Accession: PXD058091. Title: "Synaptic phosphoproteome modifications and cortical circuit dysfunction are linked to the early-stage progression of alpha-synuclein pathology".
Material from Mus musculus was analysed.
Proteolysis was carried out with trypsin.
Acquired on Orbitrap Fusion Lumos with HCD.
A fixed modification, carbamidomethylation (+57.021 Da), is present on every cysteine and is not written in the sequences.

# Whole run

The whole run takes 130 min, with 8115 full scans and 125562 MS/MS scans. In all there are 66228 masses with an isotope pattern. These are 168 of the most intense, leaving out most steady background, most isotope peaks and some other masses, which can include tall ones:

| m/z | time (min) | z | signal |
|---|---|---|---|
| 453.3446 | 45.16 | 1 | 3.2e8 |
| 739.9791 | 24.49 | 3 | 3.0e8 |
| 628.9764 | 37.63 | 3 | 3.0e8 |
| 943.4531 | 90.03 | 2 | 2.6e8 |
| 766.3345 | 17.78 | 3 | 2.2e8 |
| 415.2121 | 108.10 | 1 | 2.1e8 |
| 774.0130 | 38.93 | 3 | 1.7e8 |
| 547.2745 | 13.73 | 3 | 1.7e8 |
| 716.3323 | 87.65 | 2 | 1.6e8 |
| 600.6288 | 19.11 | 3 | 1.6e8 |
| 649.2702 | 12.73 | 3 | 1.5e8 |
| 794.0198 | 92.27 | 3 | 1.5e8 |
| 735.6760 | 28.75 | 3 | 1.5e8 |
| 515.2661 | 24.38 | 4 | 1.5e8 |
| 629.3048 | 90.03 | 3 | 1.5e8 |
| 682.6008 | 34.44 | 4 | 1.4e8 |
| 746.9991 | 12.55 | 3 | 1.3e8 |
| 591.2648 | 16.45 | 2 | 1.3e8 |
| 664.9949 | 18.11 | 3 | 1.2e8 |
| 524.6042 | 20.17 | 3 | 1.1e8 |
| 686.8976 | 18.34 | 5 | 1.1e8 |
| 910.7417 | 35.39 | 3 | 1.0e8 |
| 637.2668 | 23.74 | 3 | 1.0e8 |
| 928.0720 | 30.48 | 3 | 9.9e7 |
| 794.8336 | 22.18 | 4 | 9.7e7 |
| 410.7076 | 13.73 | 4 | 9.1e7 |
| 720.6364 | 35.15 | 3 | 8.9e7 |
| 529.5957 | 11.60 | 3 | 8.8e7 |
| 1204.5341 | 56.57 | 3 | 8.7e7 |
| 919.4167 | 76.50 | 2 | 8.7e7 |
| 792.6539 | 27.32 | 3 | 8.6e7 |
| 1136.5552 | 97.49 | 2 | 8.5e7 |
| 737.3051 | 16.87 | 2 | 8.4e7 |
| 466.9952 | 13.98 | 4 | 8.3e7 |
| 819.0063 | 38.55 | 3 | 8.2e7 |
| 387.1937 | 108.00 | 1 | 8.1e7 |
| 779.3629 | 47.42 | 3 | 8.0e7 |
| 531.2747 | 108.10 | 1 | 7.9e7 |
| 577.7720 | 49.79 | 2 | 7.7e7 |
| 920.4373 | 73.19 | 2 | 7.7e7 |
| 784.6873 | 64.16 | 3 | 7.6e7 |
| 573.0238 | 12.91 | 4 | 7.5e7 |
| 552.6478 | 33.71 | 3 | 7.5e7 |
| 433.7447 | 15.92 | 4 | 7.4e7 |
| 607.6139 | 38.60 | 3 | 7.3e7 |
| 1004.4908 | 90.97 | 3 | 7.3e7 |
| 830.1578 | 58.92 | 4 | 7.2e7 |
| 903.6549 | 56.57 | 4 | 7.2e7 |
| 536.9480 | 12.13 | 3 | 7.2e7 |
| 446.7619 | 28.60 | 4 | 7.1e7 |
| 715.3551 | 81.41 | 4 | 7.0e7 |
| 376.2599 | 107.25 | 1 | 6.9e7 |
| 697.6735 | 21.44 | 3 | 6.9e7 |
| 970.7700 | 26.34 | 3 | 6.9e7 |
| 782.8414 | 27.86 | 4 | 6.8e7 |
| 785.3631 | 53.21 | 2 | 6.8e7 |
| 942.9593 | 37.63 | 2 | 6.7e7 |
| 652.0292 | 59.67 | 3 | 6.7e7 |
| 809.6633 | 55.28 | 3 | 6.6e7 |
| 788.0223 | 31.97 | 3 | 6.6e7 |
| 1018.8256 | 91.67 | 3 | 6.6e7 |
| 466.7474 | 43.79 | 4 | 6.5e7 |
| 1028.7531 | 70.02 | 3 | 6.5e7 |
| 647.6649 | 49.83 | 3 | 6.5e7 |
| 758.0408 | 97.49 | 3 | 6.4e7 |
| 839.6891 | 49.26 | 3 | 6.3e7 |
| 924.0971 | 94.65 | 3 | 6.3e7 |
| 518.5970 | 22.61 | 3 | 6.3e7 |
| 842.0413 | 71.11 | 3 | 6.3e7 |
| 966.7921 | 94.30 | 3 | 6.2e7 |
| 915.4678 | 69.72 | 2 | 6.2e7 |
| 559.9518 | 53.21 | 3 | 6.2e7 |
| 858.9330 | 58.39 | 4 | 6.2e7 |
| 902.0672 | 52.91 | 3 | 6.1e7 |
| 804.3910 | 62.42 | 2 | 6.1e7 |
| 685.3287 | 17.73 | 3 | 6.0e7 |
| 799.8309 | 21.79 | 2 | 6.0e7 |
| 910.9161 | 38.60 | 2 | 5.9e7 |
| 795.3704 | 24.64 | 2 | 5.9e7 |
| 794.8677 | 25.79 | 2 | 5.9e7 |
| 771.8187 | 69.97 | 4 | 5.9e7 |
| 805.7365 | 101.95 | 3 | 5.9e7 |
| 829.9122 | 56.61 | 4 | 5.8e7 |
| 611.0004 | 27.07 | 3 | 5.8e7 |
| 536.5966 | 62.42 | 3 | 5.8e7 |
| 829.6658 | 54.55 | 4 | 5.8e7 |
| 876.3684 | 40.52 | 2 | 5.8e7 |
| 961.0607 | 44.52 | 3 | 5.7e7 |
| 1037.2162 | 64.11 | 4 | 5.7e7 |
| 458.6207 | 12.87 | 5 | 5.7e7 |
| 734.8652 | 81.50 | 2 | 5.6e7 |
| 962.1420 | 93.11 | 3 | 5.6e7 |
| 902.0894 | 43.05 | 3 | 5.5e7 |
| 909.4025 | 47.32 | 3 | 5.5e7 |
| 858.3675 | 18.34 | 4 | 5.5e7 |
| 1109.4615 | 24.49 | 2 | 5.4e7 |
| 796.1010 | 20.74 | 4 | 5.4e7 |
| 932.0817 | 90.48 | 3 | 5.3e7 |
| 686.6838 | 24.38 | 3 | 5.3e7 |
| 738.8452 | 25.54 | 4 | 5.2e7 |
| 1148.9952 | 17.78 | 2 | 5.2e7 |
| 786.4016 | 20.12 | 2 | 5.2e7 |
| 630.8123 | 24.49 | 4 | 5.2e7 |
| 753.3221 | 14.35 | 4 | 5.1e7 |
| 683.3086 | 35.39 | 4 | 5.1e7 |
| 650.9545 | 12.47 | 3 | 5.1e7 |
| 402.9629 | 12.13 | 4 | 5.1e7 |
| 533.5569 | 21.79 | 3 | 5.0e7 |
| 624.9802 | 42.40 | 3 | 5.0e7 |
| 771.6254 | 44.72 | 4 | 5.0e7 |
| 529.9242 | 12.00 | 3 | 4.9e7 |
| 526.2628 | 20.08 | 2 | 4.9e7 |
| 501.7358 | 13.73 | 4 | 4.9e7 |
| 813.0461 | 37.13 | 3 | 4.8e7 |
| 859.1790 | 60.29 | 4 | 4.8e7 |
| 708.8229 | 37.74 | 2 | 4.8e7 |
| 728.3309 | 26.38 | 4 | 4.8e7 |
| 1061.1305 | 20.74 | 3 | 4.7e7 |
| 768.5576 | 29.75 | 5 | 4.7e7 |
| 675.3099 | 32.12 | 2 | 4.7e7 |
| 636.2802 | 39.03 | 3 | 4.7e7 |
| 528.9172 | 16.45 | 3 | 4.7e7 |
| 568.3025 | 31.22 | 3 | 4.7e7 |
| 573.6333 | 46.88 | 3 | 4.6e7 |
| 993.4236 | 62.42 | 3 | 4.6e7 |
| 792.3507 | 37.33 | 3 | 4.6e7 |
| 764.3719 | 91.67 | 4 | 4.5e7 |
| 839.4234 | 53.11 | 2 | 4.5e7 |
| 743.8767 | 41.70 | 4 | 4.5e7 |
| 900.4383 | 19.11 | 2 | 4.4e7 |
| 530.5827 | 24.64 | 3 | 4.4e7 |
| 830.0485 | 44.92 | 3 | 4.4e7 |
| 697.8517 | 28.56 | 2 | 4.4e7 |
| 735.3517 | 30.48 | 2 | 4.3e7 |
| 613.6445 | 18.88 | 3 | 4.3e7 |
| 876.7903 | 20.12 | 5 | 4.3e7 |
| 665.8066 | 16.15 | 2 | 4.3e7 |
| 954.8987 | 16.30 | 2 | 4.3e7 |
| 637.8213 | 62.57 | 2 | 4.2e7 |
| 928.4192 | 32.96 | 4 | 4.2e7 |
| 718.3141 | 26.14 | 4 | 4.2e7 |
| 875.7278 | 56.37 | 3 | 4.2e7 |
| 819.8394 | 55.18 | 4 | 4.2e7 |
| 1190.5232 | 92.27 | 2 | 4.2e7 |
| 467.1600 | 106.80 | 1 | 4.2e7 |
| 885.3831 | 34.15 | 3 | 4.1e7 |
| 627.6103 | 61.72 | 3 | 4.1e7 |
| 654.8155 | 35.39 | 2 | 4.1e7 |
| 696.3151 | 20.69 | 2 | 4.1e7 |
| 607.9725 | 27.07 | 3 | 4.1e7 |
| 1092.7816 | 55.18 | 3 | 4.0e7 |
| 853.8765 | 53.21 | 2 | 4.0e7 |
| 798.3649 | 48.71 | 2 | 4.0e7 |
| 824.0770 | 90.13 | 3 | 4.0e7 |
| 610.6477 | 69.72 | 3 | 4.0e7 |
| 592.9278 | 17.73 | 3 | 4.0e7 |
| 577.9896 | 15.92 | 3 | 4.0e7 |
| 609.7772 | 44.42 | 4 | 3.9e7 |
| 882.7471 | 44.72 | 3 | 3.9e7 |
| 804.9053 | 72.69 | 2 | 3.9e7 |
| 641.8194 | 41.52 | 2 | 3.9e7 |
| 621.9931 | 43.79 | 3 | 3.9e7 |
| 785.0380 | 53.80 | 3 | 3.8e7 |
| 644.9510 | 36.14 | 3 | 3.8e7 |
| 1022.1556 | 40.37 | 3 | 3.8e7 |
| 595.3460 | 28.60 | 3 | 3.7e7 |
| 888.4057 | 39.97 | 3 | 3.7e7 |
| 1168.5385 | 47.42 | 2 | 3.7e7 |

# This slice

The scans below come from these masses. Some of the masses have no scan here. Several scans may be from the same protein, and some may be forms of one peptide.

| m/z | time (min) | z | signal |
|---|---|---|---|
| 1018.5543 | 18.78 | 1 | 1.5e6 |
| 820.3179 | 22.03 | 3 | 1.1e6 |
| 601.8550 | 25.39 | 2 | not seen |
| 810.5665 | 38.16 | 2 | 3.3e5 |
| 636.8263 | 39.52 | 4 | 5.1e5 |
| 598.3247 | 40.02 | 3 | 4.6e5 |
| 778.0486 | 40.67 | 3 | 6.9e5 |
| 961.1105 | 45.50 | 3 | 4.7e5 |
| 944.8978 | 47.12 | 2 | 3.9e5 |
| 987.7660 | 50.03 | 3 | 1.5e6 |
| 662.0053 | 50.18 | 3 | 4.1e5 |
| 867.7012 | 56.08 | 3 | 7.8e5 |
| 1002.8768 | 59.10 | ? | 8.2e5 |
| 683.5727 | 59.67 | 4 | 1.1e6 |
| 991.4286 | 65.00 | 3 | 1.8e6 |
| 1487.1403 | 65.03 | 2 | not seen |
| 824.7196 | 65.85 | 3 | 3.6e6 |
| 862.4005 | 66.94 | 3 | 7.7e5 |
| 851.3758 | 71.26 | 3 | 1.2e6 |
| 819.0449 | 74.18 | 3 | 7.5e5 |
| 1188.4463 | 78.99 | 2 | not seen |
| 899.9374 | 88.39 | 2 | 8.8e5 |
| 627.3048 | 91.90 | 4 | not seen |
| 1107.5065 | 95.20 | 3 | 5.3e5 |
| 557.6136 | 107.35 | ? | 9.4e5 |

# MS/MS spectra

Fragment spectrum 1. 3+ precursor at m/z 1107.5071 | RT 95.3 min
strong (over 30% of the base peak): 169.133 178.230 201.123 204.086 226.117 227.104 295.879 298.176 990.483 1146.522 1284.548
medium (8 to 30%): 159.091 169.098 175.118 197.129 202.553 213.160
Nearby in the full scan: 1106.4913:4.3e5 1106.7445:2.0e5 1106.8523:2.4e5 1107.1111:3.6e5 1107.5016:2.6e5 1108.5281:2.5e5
First choice: not identified

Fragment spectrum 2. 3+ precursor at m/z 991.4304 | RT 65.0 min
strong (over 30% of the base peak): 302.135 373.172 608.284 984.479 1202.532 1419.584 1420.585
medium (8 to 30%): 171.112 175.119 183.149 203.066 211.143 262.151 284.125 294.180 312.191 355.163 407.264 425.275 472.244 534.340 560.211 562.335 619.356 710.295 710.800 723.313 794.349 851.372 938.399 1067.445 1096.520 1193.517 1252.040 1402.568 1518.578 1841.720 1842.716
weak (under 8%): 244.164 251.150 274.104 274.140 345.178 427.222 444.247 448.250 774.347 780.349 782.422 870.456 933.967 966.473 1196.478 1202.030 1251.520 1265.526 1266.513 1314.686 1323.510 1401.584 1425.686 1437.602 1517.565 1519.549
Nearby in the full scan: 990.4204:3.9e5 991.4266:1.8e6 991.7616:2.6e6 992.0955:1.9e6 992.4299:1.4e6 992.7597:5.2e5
First choice: SDVAVPLTLHGYSDPGS(+79.97)EESGADCSVSR (confidence 0.95)
From: MAP6 domain-containing protein 1 (Map6d1, Q14BB9)
Annotation:
internal VA	171.11
y1	175.12
internal PL-28	183.15
b2	203.07
internal PL	211.14
internal LH	251.15
y2	262.15
internal ESG	274.10
a3	274.14
b3-18	284.13
internal PLT-18	294.18
b3	302.14
internal PLT	312.19
a4	345.18
b4-18	355.16
b4	373.17
internal PLTL	425.28
a5	444.25
y4	448.25
b5	472.24
internal PLTLH	562.34
y5	608.28
internal PLTLHG	619.36
y14-98^2	710.30
y14-98^2 13C	710.80
y6	723.31
y7	794.35
y8	851.37
y9	938.40
y10	1067.45
y11	1196.48
y23-98^2	1202.03
y12-98	1265.53
y14-98	1419.58
y14-98 13C	1420.59
y14	1517.57
y14 13C	1518.58
y18-98	1841.72
y18-98 13C	1842.72

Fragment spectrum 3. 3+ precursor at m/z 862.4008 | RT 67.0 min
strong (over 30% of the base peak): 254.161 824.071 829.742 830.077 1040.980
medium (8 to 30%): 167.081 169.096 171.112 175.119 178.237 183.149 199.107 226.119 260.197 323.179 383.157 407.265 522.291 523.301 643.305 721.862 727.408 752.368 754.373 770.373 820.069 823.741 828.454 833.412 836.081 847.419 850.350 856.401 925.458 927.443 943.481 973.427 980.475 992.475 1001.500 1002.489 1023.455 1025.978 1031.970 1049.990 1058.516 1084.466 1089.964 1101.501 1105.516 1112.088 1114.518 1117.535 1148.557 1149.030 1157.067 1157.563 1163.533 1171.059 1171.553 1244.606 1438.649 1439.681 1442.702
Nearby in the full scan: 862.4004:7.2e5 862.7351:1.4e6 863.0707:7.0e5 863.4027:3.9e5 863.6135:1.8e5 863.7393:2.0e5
First choice: RPS(+79.97)SLNDLDQSQDEREIDFLK (confidence 0.65); else RPSS(+79.97)LNDLDQSQDEREIDFLK (confidence 0.35)
The peaks do not settle the modification site.
From: Janus kinase and microtubule-interacting protein 3 (Jakmip3, Q5DTN8)
Annotation for the first candidate:
b2	254.16
y2	260.20
b3-98	323.18
y3	407.27
y4	522.29
b5-98	523.30
b7-98	752.37
y12^2	754.37
p-98^3	829.74
p-98^3 13C	830.08
b7	850.35
p-18^3	856.40
b9-98	980.48
b17-18^2	1023.46
b18-98^2	1040.98
b18^2	1089.96
b19-98^2	1114.52
y19-98^2	1117.54
b20-98^2	1171.06
b20-98^2 13C	1171.55
b13-98	1438.65

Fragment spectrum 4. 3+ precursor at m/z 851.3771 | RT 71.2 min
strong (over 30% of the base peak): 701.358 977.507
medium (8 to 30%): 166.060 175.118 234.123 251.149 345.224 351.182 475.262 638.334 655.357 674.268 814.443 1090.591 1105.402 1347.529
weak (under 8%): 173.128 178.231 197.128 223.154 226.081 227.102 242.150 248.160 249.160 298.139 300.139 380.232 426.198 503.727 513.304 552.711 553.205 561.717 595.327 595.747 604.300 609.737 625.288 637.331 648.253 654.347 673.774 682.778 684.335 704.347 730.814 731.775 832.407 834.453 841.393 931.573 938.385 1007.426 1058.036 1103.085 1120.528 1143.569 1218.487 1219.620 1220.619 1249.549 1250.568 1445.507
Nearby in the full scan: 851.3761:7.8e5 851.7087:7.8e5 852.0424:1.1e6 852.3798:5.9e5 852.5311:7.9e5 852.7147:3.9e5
First choice: QNS(+79.97)ATERADS(+79.97)IEIYIPEAQTR (confidence 0.70); else QNSAT(+79.97)ERADS(+79.97)IEIYIPEAQTR (confidence 0.15); else QNS(+79.97)AT(+79.97)ERADSIEIYIPEAQTR (confidence 0.15)
The peaks do not settle the modification site.
From: Disks large-associated protein 2 (Dlgap2, Q8BJ42)
Annotation for the first candidate:
y1	175.12
b2-17	226.08
internal PE	227.10
internal PEA	298.14
y6^2	351.18
internal PEAQ	426.20
y4	475.26
b10-98^2	561.72
y5	604.30
b12-98^2	682.78
y6-17	684.34
y6	701.36
b12^2	731.78
y7	814.44
b8	938.39
y8	977.51
y9	1090.59
y10	1219.62
y10 13C	1220.62
b12-17	1445.51

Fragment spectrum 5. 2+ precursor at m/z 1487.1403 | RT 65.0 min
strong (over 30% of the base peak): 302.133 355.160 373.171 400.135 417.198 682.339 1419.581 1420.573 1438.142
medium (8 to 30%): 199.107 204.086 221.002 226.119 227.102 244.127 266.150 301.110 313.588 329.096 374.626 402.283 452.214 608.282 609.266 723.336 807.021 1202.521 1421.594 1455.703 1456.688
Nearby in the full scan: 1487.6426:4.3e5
First choice: SDVAVPLTLHGYSDPGSEES(+79.97)GADCSVSR at M+1 (confidence 0.40); else SDVAVPLTLHGYSDPGS(+79.97)EESGADCSVSR at M+1 (confidence 0.15)
The peaks do not settle the modification site.
From: MAP6 domain-containing protein 1 (Map6d1, Q14BB9), if the peptide is right
Annotation for the first candidate:
b3	302.13
b4-18	355.16
b4	373.17
y5	608.28
y14-98	1419.58
y14-98 13C	1420.57
b14	1455.70

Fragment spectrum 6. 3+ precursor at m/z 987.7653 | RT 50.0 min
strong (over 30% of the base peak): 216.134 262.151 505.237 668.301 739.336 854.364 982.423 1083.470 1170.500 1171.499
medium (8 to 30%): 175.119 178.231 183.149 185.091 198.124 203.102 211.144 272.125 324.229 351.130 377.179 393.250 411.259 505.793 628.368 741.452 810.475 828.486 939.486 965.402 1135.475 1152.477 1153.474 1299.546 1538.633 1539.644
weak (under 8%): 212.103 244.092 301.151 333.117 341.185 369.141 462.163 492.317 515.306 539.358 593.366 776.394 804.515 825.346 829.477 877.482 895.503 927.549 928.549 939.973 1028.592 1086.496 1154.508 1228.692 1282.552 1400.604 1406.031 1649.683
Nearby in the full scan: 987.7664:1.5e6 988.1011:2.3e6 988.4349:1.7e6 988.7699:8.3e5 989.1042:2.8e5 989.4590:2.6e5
First choice: TTSKPLISVTAQS(+79.97)S(+79.97)TESTQDAYQDSR (confidence 0.55); else TTSKPLISVT(+79.97)AQS(+79.97)STESTQDAYQDSR (confidence 0.25); else TTSKPLISVT(+79.97)AQSS(+79.97)TESTQDAYQDSR (confidence 0.15)
The peaks do not settle the modification site.
From: Disks large-associated protein 2 (Dlgap2, Q8BJ42)
Annotation for the first candidate:
y1	175.12
internal PL-28	183.15
b2-18	185.09
internal SK-18	198.12
b2	203.10
internal PL	211.14
internal SK	216.13
internal QD	244.09
y2	262.15
b3-18	272.13
internal TAQ	301.15
internal PLI	324.23
y3	377.18
internal PLIS	411.26
y4	505.24
b10-18^2	505.79
b6	628.37
y5	668.30
y6	739.34
b7	741.45
b8-18	810.48
b8	828.49
y7	854.36
b9	927.55
b9 13C	928.55
y8-17	965.40
y8	982.42
b10	1028.59
y9	1083.47
y10-17	1153.47
y10	1170.50
y10 13C	1171.50
y11	1299.55
y12	1400.60

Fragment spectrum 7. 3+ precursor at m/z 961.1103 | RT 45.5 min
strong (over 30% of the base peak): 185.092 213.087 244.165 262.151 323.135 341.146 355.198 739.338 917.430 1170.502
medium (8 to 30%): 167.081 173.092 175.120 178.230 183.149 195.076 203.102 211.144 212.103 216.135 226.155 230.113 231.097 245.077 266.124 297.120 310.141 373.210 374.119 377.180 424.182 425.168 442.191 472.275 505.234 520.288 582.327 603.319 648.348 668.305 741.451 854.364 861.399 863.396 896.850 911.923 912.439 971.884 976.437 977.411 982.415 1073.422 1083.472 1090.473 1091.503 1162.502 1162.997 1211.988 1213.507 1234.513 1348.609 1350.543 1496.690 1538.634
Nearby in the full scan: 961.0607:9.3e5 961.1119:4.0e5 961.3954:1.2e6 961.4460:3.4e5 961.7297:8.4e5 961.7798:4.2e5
First choice: TTSKPLIS(+79.97)VTAQSSTESTQDAYQDSR (confidence 0.45); else TTSKPLISVT(+79.97)AQSSTESTQDAYQDSR (confidence 0.15); else TTSKPLISVTAQS(+79.97)STESTQDAYQDSR (confidence 0.10); else TTSKPLISVTAQSS(+79.97)TESTQDAYQDSR (confidence 0.10)
The peaks do not settle the modification site.
From: Disks large-associated protein 2 (Dlgap2, Q8BJ42)
Annotation for the first candidate:
y1	175.12
b2-18	185.09
b2	203.10
y2	262.15
y3	377.18
y4	505.23
y5	668.31
y6	739.34
b7	741.45
y7	854.36
y8	982.42
y9	1083.47
y10	1170.50

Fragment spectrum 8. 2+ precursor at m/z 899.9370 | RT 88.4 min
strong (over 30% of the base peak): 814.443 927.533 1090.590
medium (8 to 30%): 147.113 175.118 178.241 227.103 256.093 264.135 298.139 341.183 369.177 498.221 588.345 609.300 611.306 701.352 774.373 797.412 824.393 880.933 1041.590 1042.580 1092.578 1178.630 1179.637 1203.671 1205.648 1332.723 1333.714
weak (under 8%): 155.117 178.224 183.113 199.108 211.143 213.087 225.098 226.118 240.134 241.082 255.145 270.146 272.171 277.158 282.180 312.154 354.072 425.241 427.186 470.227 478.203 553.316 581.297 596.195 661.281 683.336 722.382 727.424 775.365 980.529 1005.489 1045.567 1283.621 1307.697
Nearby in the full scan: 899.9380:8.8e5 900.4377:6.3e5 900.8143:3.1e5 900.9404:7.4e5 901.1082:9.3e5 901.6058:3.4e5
First choice: ADS(+79.97)IEIYIPEAQTRL (confidence 0.99)
From: Disks large-associated protein 2 (Dlgap2, Q8BJ42) (or a close relative)
Annotation:
internal PE-28	199.11
internal IP	211.14
internal PE	227.10
b3-98	256.09
internal IY	277.16
internal PEA	298.14
b3	354.07
b4-98	369.18
b5-98	498.22
y5	588.35
b5	596.20
b6-98	611.31
b7-98	774.37
y7-17	797.41
y7	814.44
y8	927.53
y9	1090.59
y10	1203.67
y11	1332.72
y11 13C	1333.71

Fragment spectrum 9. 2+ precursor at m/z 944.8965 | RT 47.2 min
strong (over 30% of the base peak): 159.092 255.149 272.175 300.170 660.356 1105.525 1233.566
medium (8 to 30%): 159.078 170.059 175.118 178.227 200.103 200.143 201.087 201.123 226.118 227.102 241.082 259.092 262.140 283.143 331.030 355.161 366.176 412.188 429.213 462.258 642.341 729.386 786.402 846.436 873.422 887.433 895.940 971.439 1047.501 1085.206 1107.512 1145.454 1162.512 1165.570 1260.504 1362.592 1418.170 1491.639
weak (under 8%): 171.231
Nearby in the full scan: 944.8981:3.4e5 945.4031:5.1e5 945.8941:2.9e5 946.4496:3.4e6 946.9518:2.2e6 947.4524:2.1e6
First choice: WLEEADSSSGS(+79.97)PTSIDK (confidence 0.95)
From: POU domain, class 3, transcription factor 2 (Pou3f2, P31360)
Annotation:
imm(W)	159.09
internal EA	201.09
internal SI	201.12
internal EE-18	241.08
internal EE	259.09
y2	262.14
a2	272.18
b2	300.17
b3	429.21
y4	462.26
y6-18	642.34
y6	660.36
y7-98	729.39
y8-98	786.40
y9-98	873.42
y11-98	1047.50
y11	1145.45
y12-98	1162.51
y13-98	1233.57
y12	1260.50
y14-98	1362.59
y15-98	1491.64

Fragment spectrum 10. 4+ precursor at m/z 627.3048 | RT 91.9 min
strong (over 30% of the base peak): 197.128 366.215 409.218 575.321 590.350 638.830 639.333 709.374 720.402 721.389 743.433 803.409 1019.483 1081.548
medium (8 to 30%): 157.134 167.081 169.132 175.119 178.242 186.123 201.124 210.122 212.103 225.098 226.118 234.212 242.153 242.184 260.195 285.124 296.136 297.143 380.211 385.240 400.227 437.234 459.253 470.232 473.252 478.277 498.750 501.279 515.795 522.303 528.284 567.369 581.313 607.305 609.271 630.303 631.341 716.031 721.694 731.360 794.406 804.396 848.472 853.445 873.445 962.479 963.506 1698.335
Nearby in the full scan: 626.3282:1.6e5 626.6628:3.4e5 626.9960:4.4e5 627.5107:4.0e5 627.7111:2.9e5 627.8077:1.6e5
First choice: KGLEFPMTDLDMLS(+79.97)PIHTPQR (confidence 0.99)
From: Target of Myb1 membrane trafficking protein (Tom1, O88746)
Annotation:
y1	175.12
b2	186.12
y3	400.23
y8-98^2	459.25
y4	501.28
y9-98^2	515.80
b5	575.32
y10-98^2	581.31
y10^2	630.30
y11-98^2	638.83
y11-98^2 13C	639.33
b7	803.41
y7	848.47
b9	1019.48

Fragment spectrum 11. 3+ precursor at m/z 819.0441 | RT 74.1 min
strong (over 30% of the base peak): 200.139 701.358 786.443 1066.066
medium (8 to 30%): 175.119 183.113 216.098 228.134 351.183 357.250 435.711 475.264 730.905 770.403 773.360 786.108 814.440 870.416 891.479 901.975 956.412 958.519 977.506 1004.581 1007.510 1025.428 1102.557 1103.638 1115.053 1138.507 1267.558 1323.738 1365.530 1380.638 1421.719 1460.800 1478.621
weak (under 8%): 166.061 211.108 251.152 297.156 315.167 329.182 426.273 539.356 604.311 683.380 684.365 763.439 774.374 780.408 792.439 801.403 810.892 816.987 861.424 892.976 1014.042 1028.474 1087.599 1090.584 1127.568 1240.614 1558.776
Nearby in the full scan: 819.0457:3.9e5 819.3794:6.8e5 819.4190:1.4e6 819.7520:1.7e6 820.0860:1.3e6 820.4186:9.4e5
First choice: (-17.03)-QNSATERADS(+79.97)IEIYIPEAQTR (confidence 0.85); else (-17.03)-QNS(+79.97)ATERADSIEIYIPEAQTR (confidence 0.10); else (-17.03)-QNSAT(+79.97)ERADSIEIYIPEAQTR (confidence 0.05)
The peaks do not settle the modification site.
From: Disks large-associated protein 2 (Dlgap2, Q8BJ42)
Annotation for the first candidate:
y1	175.12
y6^2	351.18
y4	475.26
y5	604.31
y6	701.36
y7	814.44
b9	956.41
y8	977.51
b10-98	1025.43
y9	1090.58
b11-98	1138.51
b12-98	1267.56
b12	1365.53
b13-98	1380.64
b13	1478.62

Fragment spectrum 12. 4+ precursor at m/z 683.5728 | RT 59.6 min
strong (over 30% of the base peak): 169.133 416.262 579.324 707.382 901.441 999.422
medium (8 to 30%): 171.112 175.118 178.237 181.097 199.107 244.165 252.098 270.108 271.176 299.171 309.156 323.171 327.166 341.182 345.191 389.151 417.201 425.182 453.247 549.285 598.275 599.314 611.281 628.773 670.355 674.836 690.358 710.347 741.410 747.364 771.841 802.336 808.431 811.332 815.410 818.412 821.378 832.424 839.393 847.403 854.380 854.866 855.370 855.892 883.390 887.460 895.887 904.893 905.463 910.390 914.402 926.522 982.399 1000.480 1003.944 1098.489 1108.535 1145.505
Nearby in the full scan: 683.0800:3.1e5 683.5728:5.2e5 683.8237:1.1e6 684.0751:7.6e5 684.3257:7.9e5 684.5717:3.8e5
First choice: GLQFGSSFQRHSEPST(+79.97)PTQYGALR (confidence 0.25); else GLQFGSSFQRHS(+79.97)EPSTPTQYGALR (confidence 0.25); else GLQFGSSFQRHSEPS(+79.97)TPTQYGALR (confidence 0.25); else GLQFGS(+79.97)SFQRHSEPSTPTQYGALR (confidence 0.10)
The peaks do not settle the modification site.
From: Disks large-associated protein 2 (Dlgap2, Q8BJ42), if the peptide is right
Annotation for the first candidate:
b2	171.11
y1	175.12
a3	271.18
b3	299.17
internal PTQ-18	309.16
internal PTQ	327.17
y4	416.26
y8^2	453.25
y5	579.32
y6-17	690.36
y6	707.38
y7	808.43
y22^3	854.38
y8-18	887.46
b16-18^2	904.89
y16-98^2	905.46
b18-18^2	1003.94

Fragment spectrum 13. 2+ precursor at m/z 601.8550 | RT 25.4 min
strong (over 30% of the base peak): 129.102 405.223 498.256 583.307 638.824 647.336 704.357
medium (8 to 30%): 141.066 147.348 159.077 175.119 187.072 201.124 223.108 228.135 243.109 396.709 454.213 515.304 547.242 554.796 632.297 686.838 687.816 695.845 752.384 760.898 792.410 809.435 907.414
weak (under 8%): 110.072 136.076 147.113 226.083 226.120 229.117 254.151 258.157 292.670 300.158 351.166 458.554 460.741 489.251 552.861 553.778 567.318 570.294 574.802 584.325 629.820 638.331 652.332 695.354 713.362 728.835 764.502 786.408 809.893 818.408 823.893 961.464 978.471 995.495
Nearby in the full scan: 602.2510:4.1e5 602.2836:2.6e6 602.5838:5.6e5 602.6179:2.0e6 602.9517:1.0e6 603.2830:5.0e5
First choice: unknown

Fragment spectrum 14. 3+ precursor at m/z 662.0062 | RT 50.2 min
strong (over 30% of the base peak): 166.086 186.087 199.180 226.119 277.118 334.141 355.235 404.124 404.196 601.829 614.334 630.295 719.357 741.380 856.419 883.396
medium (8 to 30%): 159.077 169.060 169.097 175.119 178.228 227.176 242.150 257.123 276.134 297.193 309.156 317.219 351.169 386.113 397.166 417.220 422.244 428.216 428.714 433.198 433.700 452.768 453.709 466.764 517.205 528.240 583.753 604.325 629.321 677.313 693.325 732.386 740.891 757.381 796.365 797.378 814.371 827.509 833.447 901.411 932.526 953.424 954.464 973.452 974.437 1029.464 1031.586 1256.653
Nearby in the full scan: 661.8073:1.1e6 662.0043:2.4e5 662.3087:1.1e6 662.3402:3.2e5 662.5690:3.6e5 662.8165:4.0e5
First choice: PGPGIKPGEVVATS(+79.97)PLPCK (confidence 0.45); else PGPGIKPGEVVAT(+79.97)SPLPCK (confidence 0.10)
The peaks do not settle the modification site.
From: Inositol-3-phosphate synthase 1 (Isyna1, Q9JHU9), if the peptide is right
Annotation for the first candidate:
b4	309.16
y3	404.20
b5	422.24
y8-98^2	428.22
b10^2	466.76
y5	614.33
b14-17^2	677.31
b9	833.45
b10	932.53
y8	953.42
b11	1031.59

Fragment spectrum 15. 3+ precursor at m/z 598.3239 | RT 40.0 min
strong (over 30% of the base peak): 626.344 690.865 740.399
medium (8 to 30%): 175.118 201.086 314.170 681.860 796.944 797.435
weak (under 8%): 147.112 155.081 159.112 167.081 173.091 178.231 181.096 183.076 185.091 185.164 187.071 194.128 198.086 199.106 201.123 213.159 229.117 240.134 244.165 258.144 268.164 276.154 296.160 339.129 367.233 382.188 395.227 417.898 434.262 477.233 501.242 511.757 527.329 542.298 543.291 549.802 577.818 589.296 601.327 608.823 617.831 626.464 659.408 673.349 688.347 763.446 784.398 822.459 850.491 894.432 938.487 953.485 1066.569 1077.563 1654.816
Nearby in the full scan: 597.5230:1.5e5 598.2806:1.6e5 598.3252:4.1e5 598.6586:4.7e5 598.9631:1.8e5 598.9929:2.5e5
First choice: EALVEPASESPRPALAR (confidence 0.99)
From: Na(+)/H(+) exchange regulatory cofactor NHE-RF1 (Nherf1, P70441)
Annotation:
internal SP-18	167.08
a2	173.09
y1	175.12
b2-18	183.08
internal SP	185.09
internal LV-28	185.16
b2	201.09
internal VE-28	201.12
internal LV	213.16
internal VE	229.12
b3-18	296.16
b3	314.17
b4-18	395.23
y8^2	434.26
y5	527.33
y10^2	542.30
y11^2	577.82
y12-17^2	617.83
y12^2	626.34
y13-18^2	681.86
y13^2	690.87
y14^2	740.40
y15^2	796.94
y8-17	850.49
y10-17	1066.57

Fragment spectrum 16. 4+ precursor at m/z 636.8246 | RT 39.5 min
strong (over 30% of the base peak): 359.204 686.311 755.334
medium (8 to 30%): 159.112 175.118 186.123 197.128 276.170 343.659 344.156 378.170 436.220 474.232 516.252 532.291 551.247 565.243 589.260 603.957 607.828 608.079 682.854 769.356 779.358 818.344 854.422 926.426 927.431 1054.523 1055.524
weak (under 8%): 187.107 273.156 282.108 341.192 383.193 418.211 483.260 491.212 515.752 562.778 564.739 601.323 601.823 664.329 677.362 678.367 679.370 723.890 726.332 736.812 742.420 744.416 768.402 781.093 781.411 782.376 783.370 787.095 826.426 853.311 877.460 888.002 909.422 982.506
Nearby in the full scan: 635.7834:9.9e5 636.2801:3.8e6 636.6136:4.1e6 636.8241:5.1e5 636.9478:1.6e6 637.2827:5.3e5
First choice: M(+15.99)ERPGPGIKPGEVVATS(+79.97)PLPCKK (confidence 0.80); else M(+15.99)ERPGPGIKPGEVVAT(+79.97)SPLPCKK (confidence 0.05)
The peaks do not settle the modification site.
From: Inositol-3-phosphate synthase 1 (Isyna1, Q9JHU9)
Annotation for the first candidate:
y3-17	418.21
y4	532.29
b13^2	682.85
y6	742.42
a8	826.43
b8	854.42
y7	909.42
b9	982.51
b20^2	1055.52

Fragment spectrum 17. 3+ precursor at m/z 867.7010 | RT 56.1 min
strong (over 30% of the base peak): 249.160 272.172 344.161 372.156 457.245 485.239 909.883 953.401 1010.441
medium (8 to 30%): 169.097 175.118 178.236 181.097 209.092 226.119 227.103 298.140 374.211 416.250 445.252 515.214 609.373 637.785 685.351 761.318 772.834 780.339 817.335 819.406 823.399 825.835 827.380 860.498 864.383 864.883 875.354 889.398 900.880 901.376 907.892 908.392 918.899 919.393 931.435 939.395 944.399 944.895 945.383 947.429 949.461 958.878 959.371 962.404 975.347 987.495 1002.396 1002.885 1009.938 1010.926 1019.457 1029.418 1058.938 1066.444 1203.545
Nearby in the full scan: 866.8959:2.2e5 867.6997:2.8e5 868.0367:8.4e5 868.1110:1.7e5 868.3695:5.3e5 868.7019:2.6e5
First choice: (-17.03)-QPYLLSPAESCPMDHHRCS(+79.97)PR (confidence 0.99)
From: Disks large-associated protein 2 (Dlgap2, Q8BJ42)
Annotation:
internal PA	169.10
y1	175.12
a2	181.10
b2	209.09
y2	272.17
internal PAE	298.14
a3	344.16
b3	372.16
internal PYL	374.21
a4	457.25
b4	485.24
y7^2	515.21
y10-98^2	637.79
b6	685.35
y12-98^2	761.32
y13-98^2	825.84
y15-98^2	909.88
y7-98	931.44
y16-98^2	953.40
y15^2	958.88
y15^2 13C	959.37
y16^2	1002.40
y17-98^2	1009.94
y17-98^2 13C	1010.44
y7	1029.42
y17^2	1058.94

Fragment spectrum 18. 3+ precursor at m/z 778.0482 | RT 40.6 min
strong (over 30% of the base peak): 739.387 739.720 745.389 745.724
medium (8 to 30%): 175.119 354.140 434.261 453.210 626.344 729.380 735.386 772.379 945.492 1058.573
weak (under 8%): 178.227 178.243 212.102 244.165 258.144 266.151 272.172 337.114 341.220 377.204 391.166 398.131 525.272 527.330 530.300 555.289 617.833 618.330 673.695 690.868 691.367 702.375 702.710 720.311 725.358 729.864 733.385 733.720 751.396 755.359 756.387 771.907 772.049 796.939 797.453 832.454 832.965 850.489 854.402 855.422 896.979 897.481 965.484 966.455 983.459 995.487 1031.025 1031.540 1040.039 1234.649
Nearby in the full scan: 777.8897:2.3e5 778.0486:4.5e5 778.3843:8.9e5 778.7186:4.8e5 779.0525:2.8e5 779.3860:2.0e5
First choice: ES(+79.97)SREALVEPASESPRPALAR (confidence 0.45); else ESS(+79.97)REALVEPASESPRPALAR (confidence 0.40)
The peaks do not settle the modification site.
From: Na(+)/H(+) exchange regulatory cofactor NHE-RF1 (Nherf1, P70441)
Annotation for the first candidate:
y1	175.12
y8^2	434.26
y5	527.33
y12-17^2	617.83
y12-17^2 13C	618.33
y12^2	626.34
y13^2	690.87
y13^2 13C	691.37
p-98^3	745.39
p-98^3 13C	745.72
p-18^3	772.05
p-17^3	772.38
y15^2	796.94
y16^2	832.45
y8-17	850.49
y17^2	896.98
y17^2 13C	897.48
y12-17	1234.65

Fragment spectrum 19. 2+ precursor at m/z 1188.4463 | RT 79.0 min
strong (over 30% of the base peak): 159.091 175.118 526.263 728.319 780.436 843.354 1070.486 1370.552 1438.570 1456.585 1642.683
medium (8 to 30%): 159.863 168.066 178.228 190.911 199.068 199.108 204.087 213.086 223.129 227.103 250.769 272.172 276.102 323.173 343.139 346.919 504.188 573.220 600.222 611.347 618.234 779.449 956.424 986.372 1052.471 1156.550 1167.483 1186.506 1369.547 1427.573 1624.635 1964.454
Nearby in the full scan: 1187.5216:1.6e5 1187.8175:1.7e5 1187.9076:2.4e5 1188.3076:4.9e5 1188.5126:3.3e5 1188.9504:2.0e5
First choice: SGMSSWWSS(+79.97)DDNLDSDSTYR (confidence 0.95)
From: Disks large-associated protein 2 (Dlgap2, Q8BJ42)
Annotation:
imm(W)	159.09
y1	175.12
b3	276.10
y4	526.26
b6-18	618.23
y6	728.32
y7	843.35
y8	956.42
y9-18	1052.47
y9	1070.49
y10-18	1167.48
y12-98	1369.55
y12-98 13C	1370.55
y13-98	1456.59
y14-98	1642.68

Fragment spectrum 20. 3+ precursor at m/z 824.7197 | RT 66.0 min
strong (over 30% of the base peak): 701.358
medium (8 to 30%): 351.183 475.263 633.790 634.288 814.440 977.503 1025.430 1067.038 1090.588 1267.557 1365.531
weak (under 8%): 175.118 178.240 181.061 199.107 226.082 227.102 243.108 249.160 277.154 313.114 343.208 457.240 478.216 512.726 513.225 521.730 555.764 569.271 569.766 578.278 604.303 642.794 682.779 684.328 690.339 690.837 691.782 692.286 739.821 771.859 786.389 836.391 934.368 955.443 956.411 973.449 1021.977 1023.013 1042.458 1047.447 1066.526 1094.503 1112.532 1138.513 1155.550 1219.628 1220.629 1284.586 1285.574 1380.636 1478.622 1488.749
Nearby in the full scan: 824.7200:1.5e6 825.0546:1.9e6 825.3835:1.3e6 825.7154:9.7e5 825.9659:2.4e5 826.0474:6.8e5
Compared with scan 11, this peptide measures about 17.03 Da heavier. Recurring here: scan 11's y1, y4, y5, y6, y6^2, y7, y8 and y9.
First choice: QNSATERADS(+79.97)IEIYIPEAQTR (confidence 0.60); else QNSAT(+79.97)ERADSIEIYIPEAQTR (confidence 0.35)
The peaks do not settle the modification site.
From: Disks large-associated protein 2 (Dlgap2, Q8BJ42)
Annotation for the first candidate:
y1	175.12
internal PE-28	199.11
b2-17	226.08
internal PE	227.10
b2	243.11
internal IY-28	249.16
internal IY	277.15
b3-17	313.11
y6^2	351.18
y4	475.26
b9-18^2	478.22
b10-98^2	521.73
b11-98^2	578.28
y5	604.30
b12-98^2	642.79
b12-18^2	682.78
y6-17	684.33
b12^2	691.78
b12^2 13C	692.29
y6	701.36
y7	814.44
b9-17	956.41
y8	977.50
y18-98^2	1023.01
b10-98	1042.46
y19-98^2	1066.53
y9	1090.59
y10	1219.63
y10 13C	1220.63
b12-98	1284.59
b12-17	1365.53
b13-17	1478.62

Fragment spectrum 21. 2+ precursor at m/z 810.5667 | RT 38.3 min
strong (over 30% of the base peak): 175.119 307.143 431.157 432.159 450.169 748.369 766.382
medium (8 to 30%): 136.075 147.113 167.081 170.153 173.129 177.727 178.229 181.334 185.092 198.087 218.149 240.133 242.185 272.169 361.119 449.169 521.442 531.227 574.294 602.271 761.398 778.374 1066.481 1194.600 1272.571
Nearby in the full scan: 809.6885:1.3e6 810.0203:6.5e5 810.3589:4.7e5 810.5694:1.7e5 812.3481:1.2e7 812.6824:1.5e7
First choice: no peptide assigned

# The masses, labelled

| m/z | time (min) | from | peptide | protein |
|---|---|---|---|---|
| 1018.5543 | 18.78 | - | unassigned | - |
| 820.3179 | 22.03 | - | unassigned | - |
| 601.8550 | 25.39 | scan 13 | unassigned | - |
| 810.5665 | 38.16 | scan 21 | unassigned | - |
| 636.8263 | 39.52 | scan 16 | M(+15.99)ERPGPGIKPGEVVATS(+79.97)PLPCKK (site uncertain) | Isyna1 |
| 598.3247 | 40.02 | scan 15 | EALVEPASESPRPALAR | Nherf1 |
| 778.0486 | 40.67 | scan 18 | ES(+79.97)SREALVEPASESPRPALAR (site uncertain) | Nherf1 |
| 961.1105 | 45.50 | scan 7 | TTSKPLIS(+79.97)VTAQSSTESTQDAYQDSR (site uncertain) | Dlgap2 |
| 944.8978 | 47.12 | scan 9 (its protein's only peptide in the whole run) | WLEEADSSSGS(+79.97)PTSIDK | Pou3f2 (rests on one peptide) |
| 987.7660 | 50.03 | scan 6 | TTSKPLISVTAQS(+79.97)S(+79.97)TESTQDAYQDSR (site uncertain) | Dlgap2 |
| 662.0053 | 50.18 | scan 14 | PGPGIKPGEVVATS(+79.97)PLPCK (only a guess) | Isyna1, if the peptide is right |
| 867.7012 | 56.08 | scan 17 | (-17.03)-QPYLLSPAESCPMDHHRCS(+79.97)PR | Dlgap2 |
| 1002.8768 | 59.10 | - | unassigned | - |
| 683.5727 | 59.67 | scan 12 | GLQFGSSFQRHSEPST(+79.97)PTQYGALR (only a guess) | Dlgap2, if the peptide is right |
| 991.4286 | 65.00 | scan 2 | SDVAVPLTLHGYSDPGS(+79.97)EESGADCSVSR | Map6d1 |
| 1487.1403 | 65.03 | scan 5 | SDVAVPLTLHGYSDPGSEES(+79.97)GADCSVSR at M+1 (only a guess) | Map6d1, if the peptide is right |
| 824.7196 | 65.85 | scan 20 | QNSATERADS(+79.97)IEIYIPEAQTR (site uncertain) | Dlgap2 |
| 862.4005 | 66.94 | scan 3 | RPS(+79.97)SLNDLDQSQDEREIDFLK (site uncertain) | Jakmip3 |
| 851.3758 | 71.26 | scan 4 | QNS(+79.97)ATERADS(+79.97)IEIYIPEAQTR (site uncertain) | Dlgap2 |
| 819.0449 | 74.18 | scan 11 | (-17.03)-QNSATERADS(+79.97)IEIYIPEAQTR (site uncertain) | Dlgap2 |
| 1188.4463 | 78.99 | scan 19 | SGMSSWWSS(+79.97)DDNLDSDSTYR | Dlgap2 |
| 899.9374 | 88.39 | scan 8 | ADS(+79.97)IEIYIPEAQTRL | Dlgap2 (or a close relative) |
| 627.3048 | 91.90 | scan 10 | KGLEFPMTDLDMLS(+79.97)PIHTPQR | Tom1 |
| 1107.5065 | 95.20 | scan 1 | unassigned | - |
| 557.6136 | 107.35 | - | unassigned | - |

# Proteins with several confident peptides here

- Scans 4, 6, 7, 8, 11, 17, 19 and 20: 5 peptides of Disks large-associated protein 2 (Dlgap2, Q8BJ42). These scans cover residues 121-141, 294-313, 624-649 and 1038-1059 of its 1059 residues. 1 of the peptides could also come from a close relative. Scan 12 may belong here too.
- Scans 15 and 18: 2 peptides of Na(+)/H(+) exchange regulatory cofactor NHE-RF1 (Nherf1, P70441). These scans cover residues 262-282 of its 355 residues.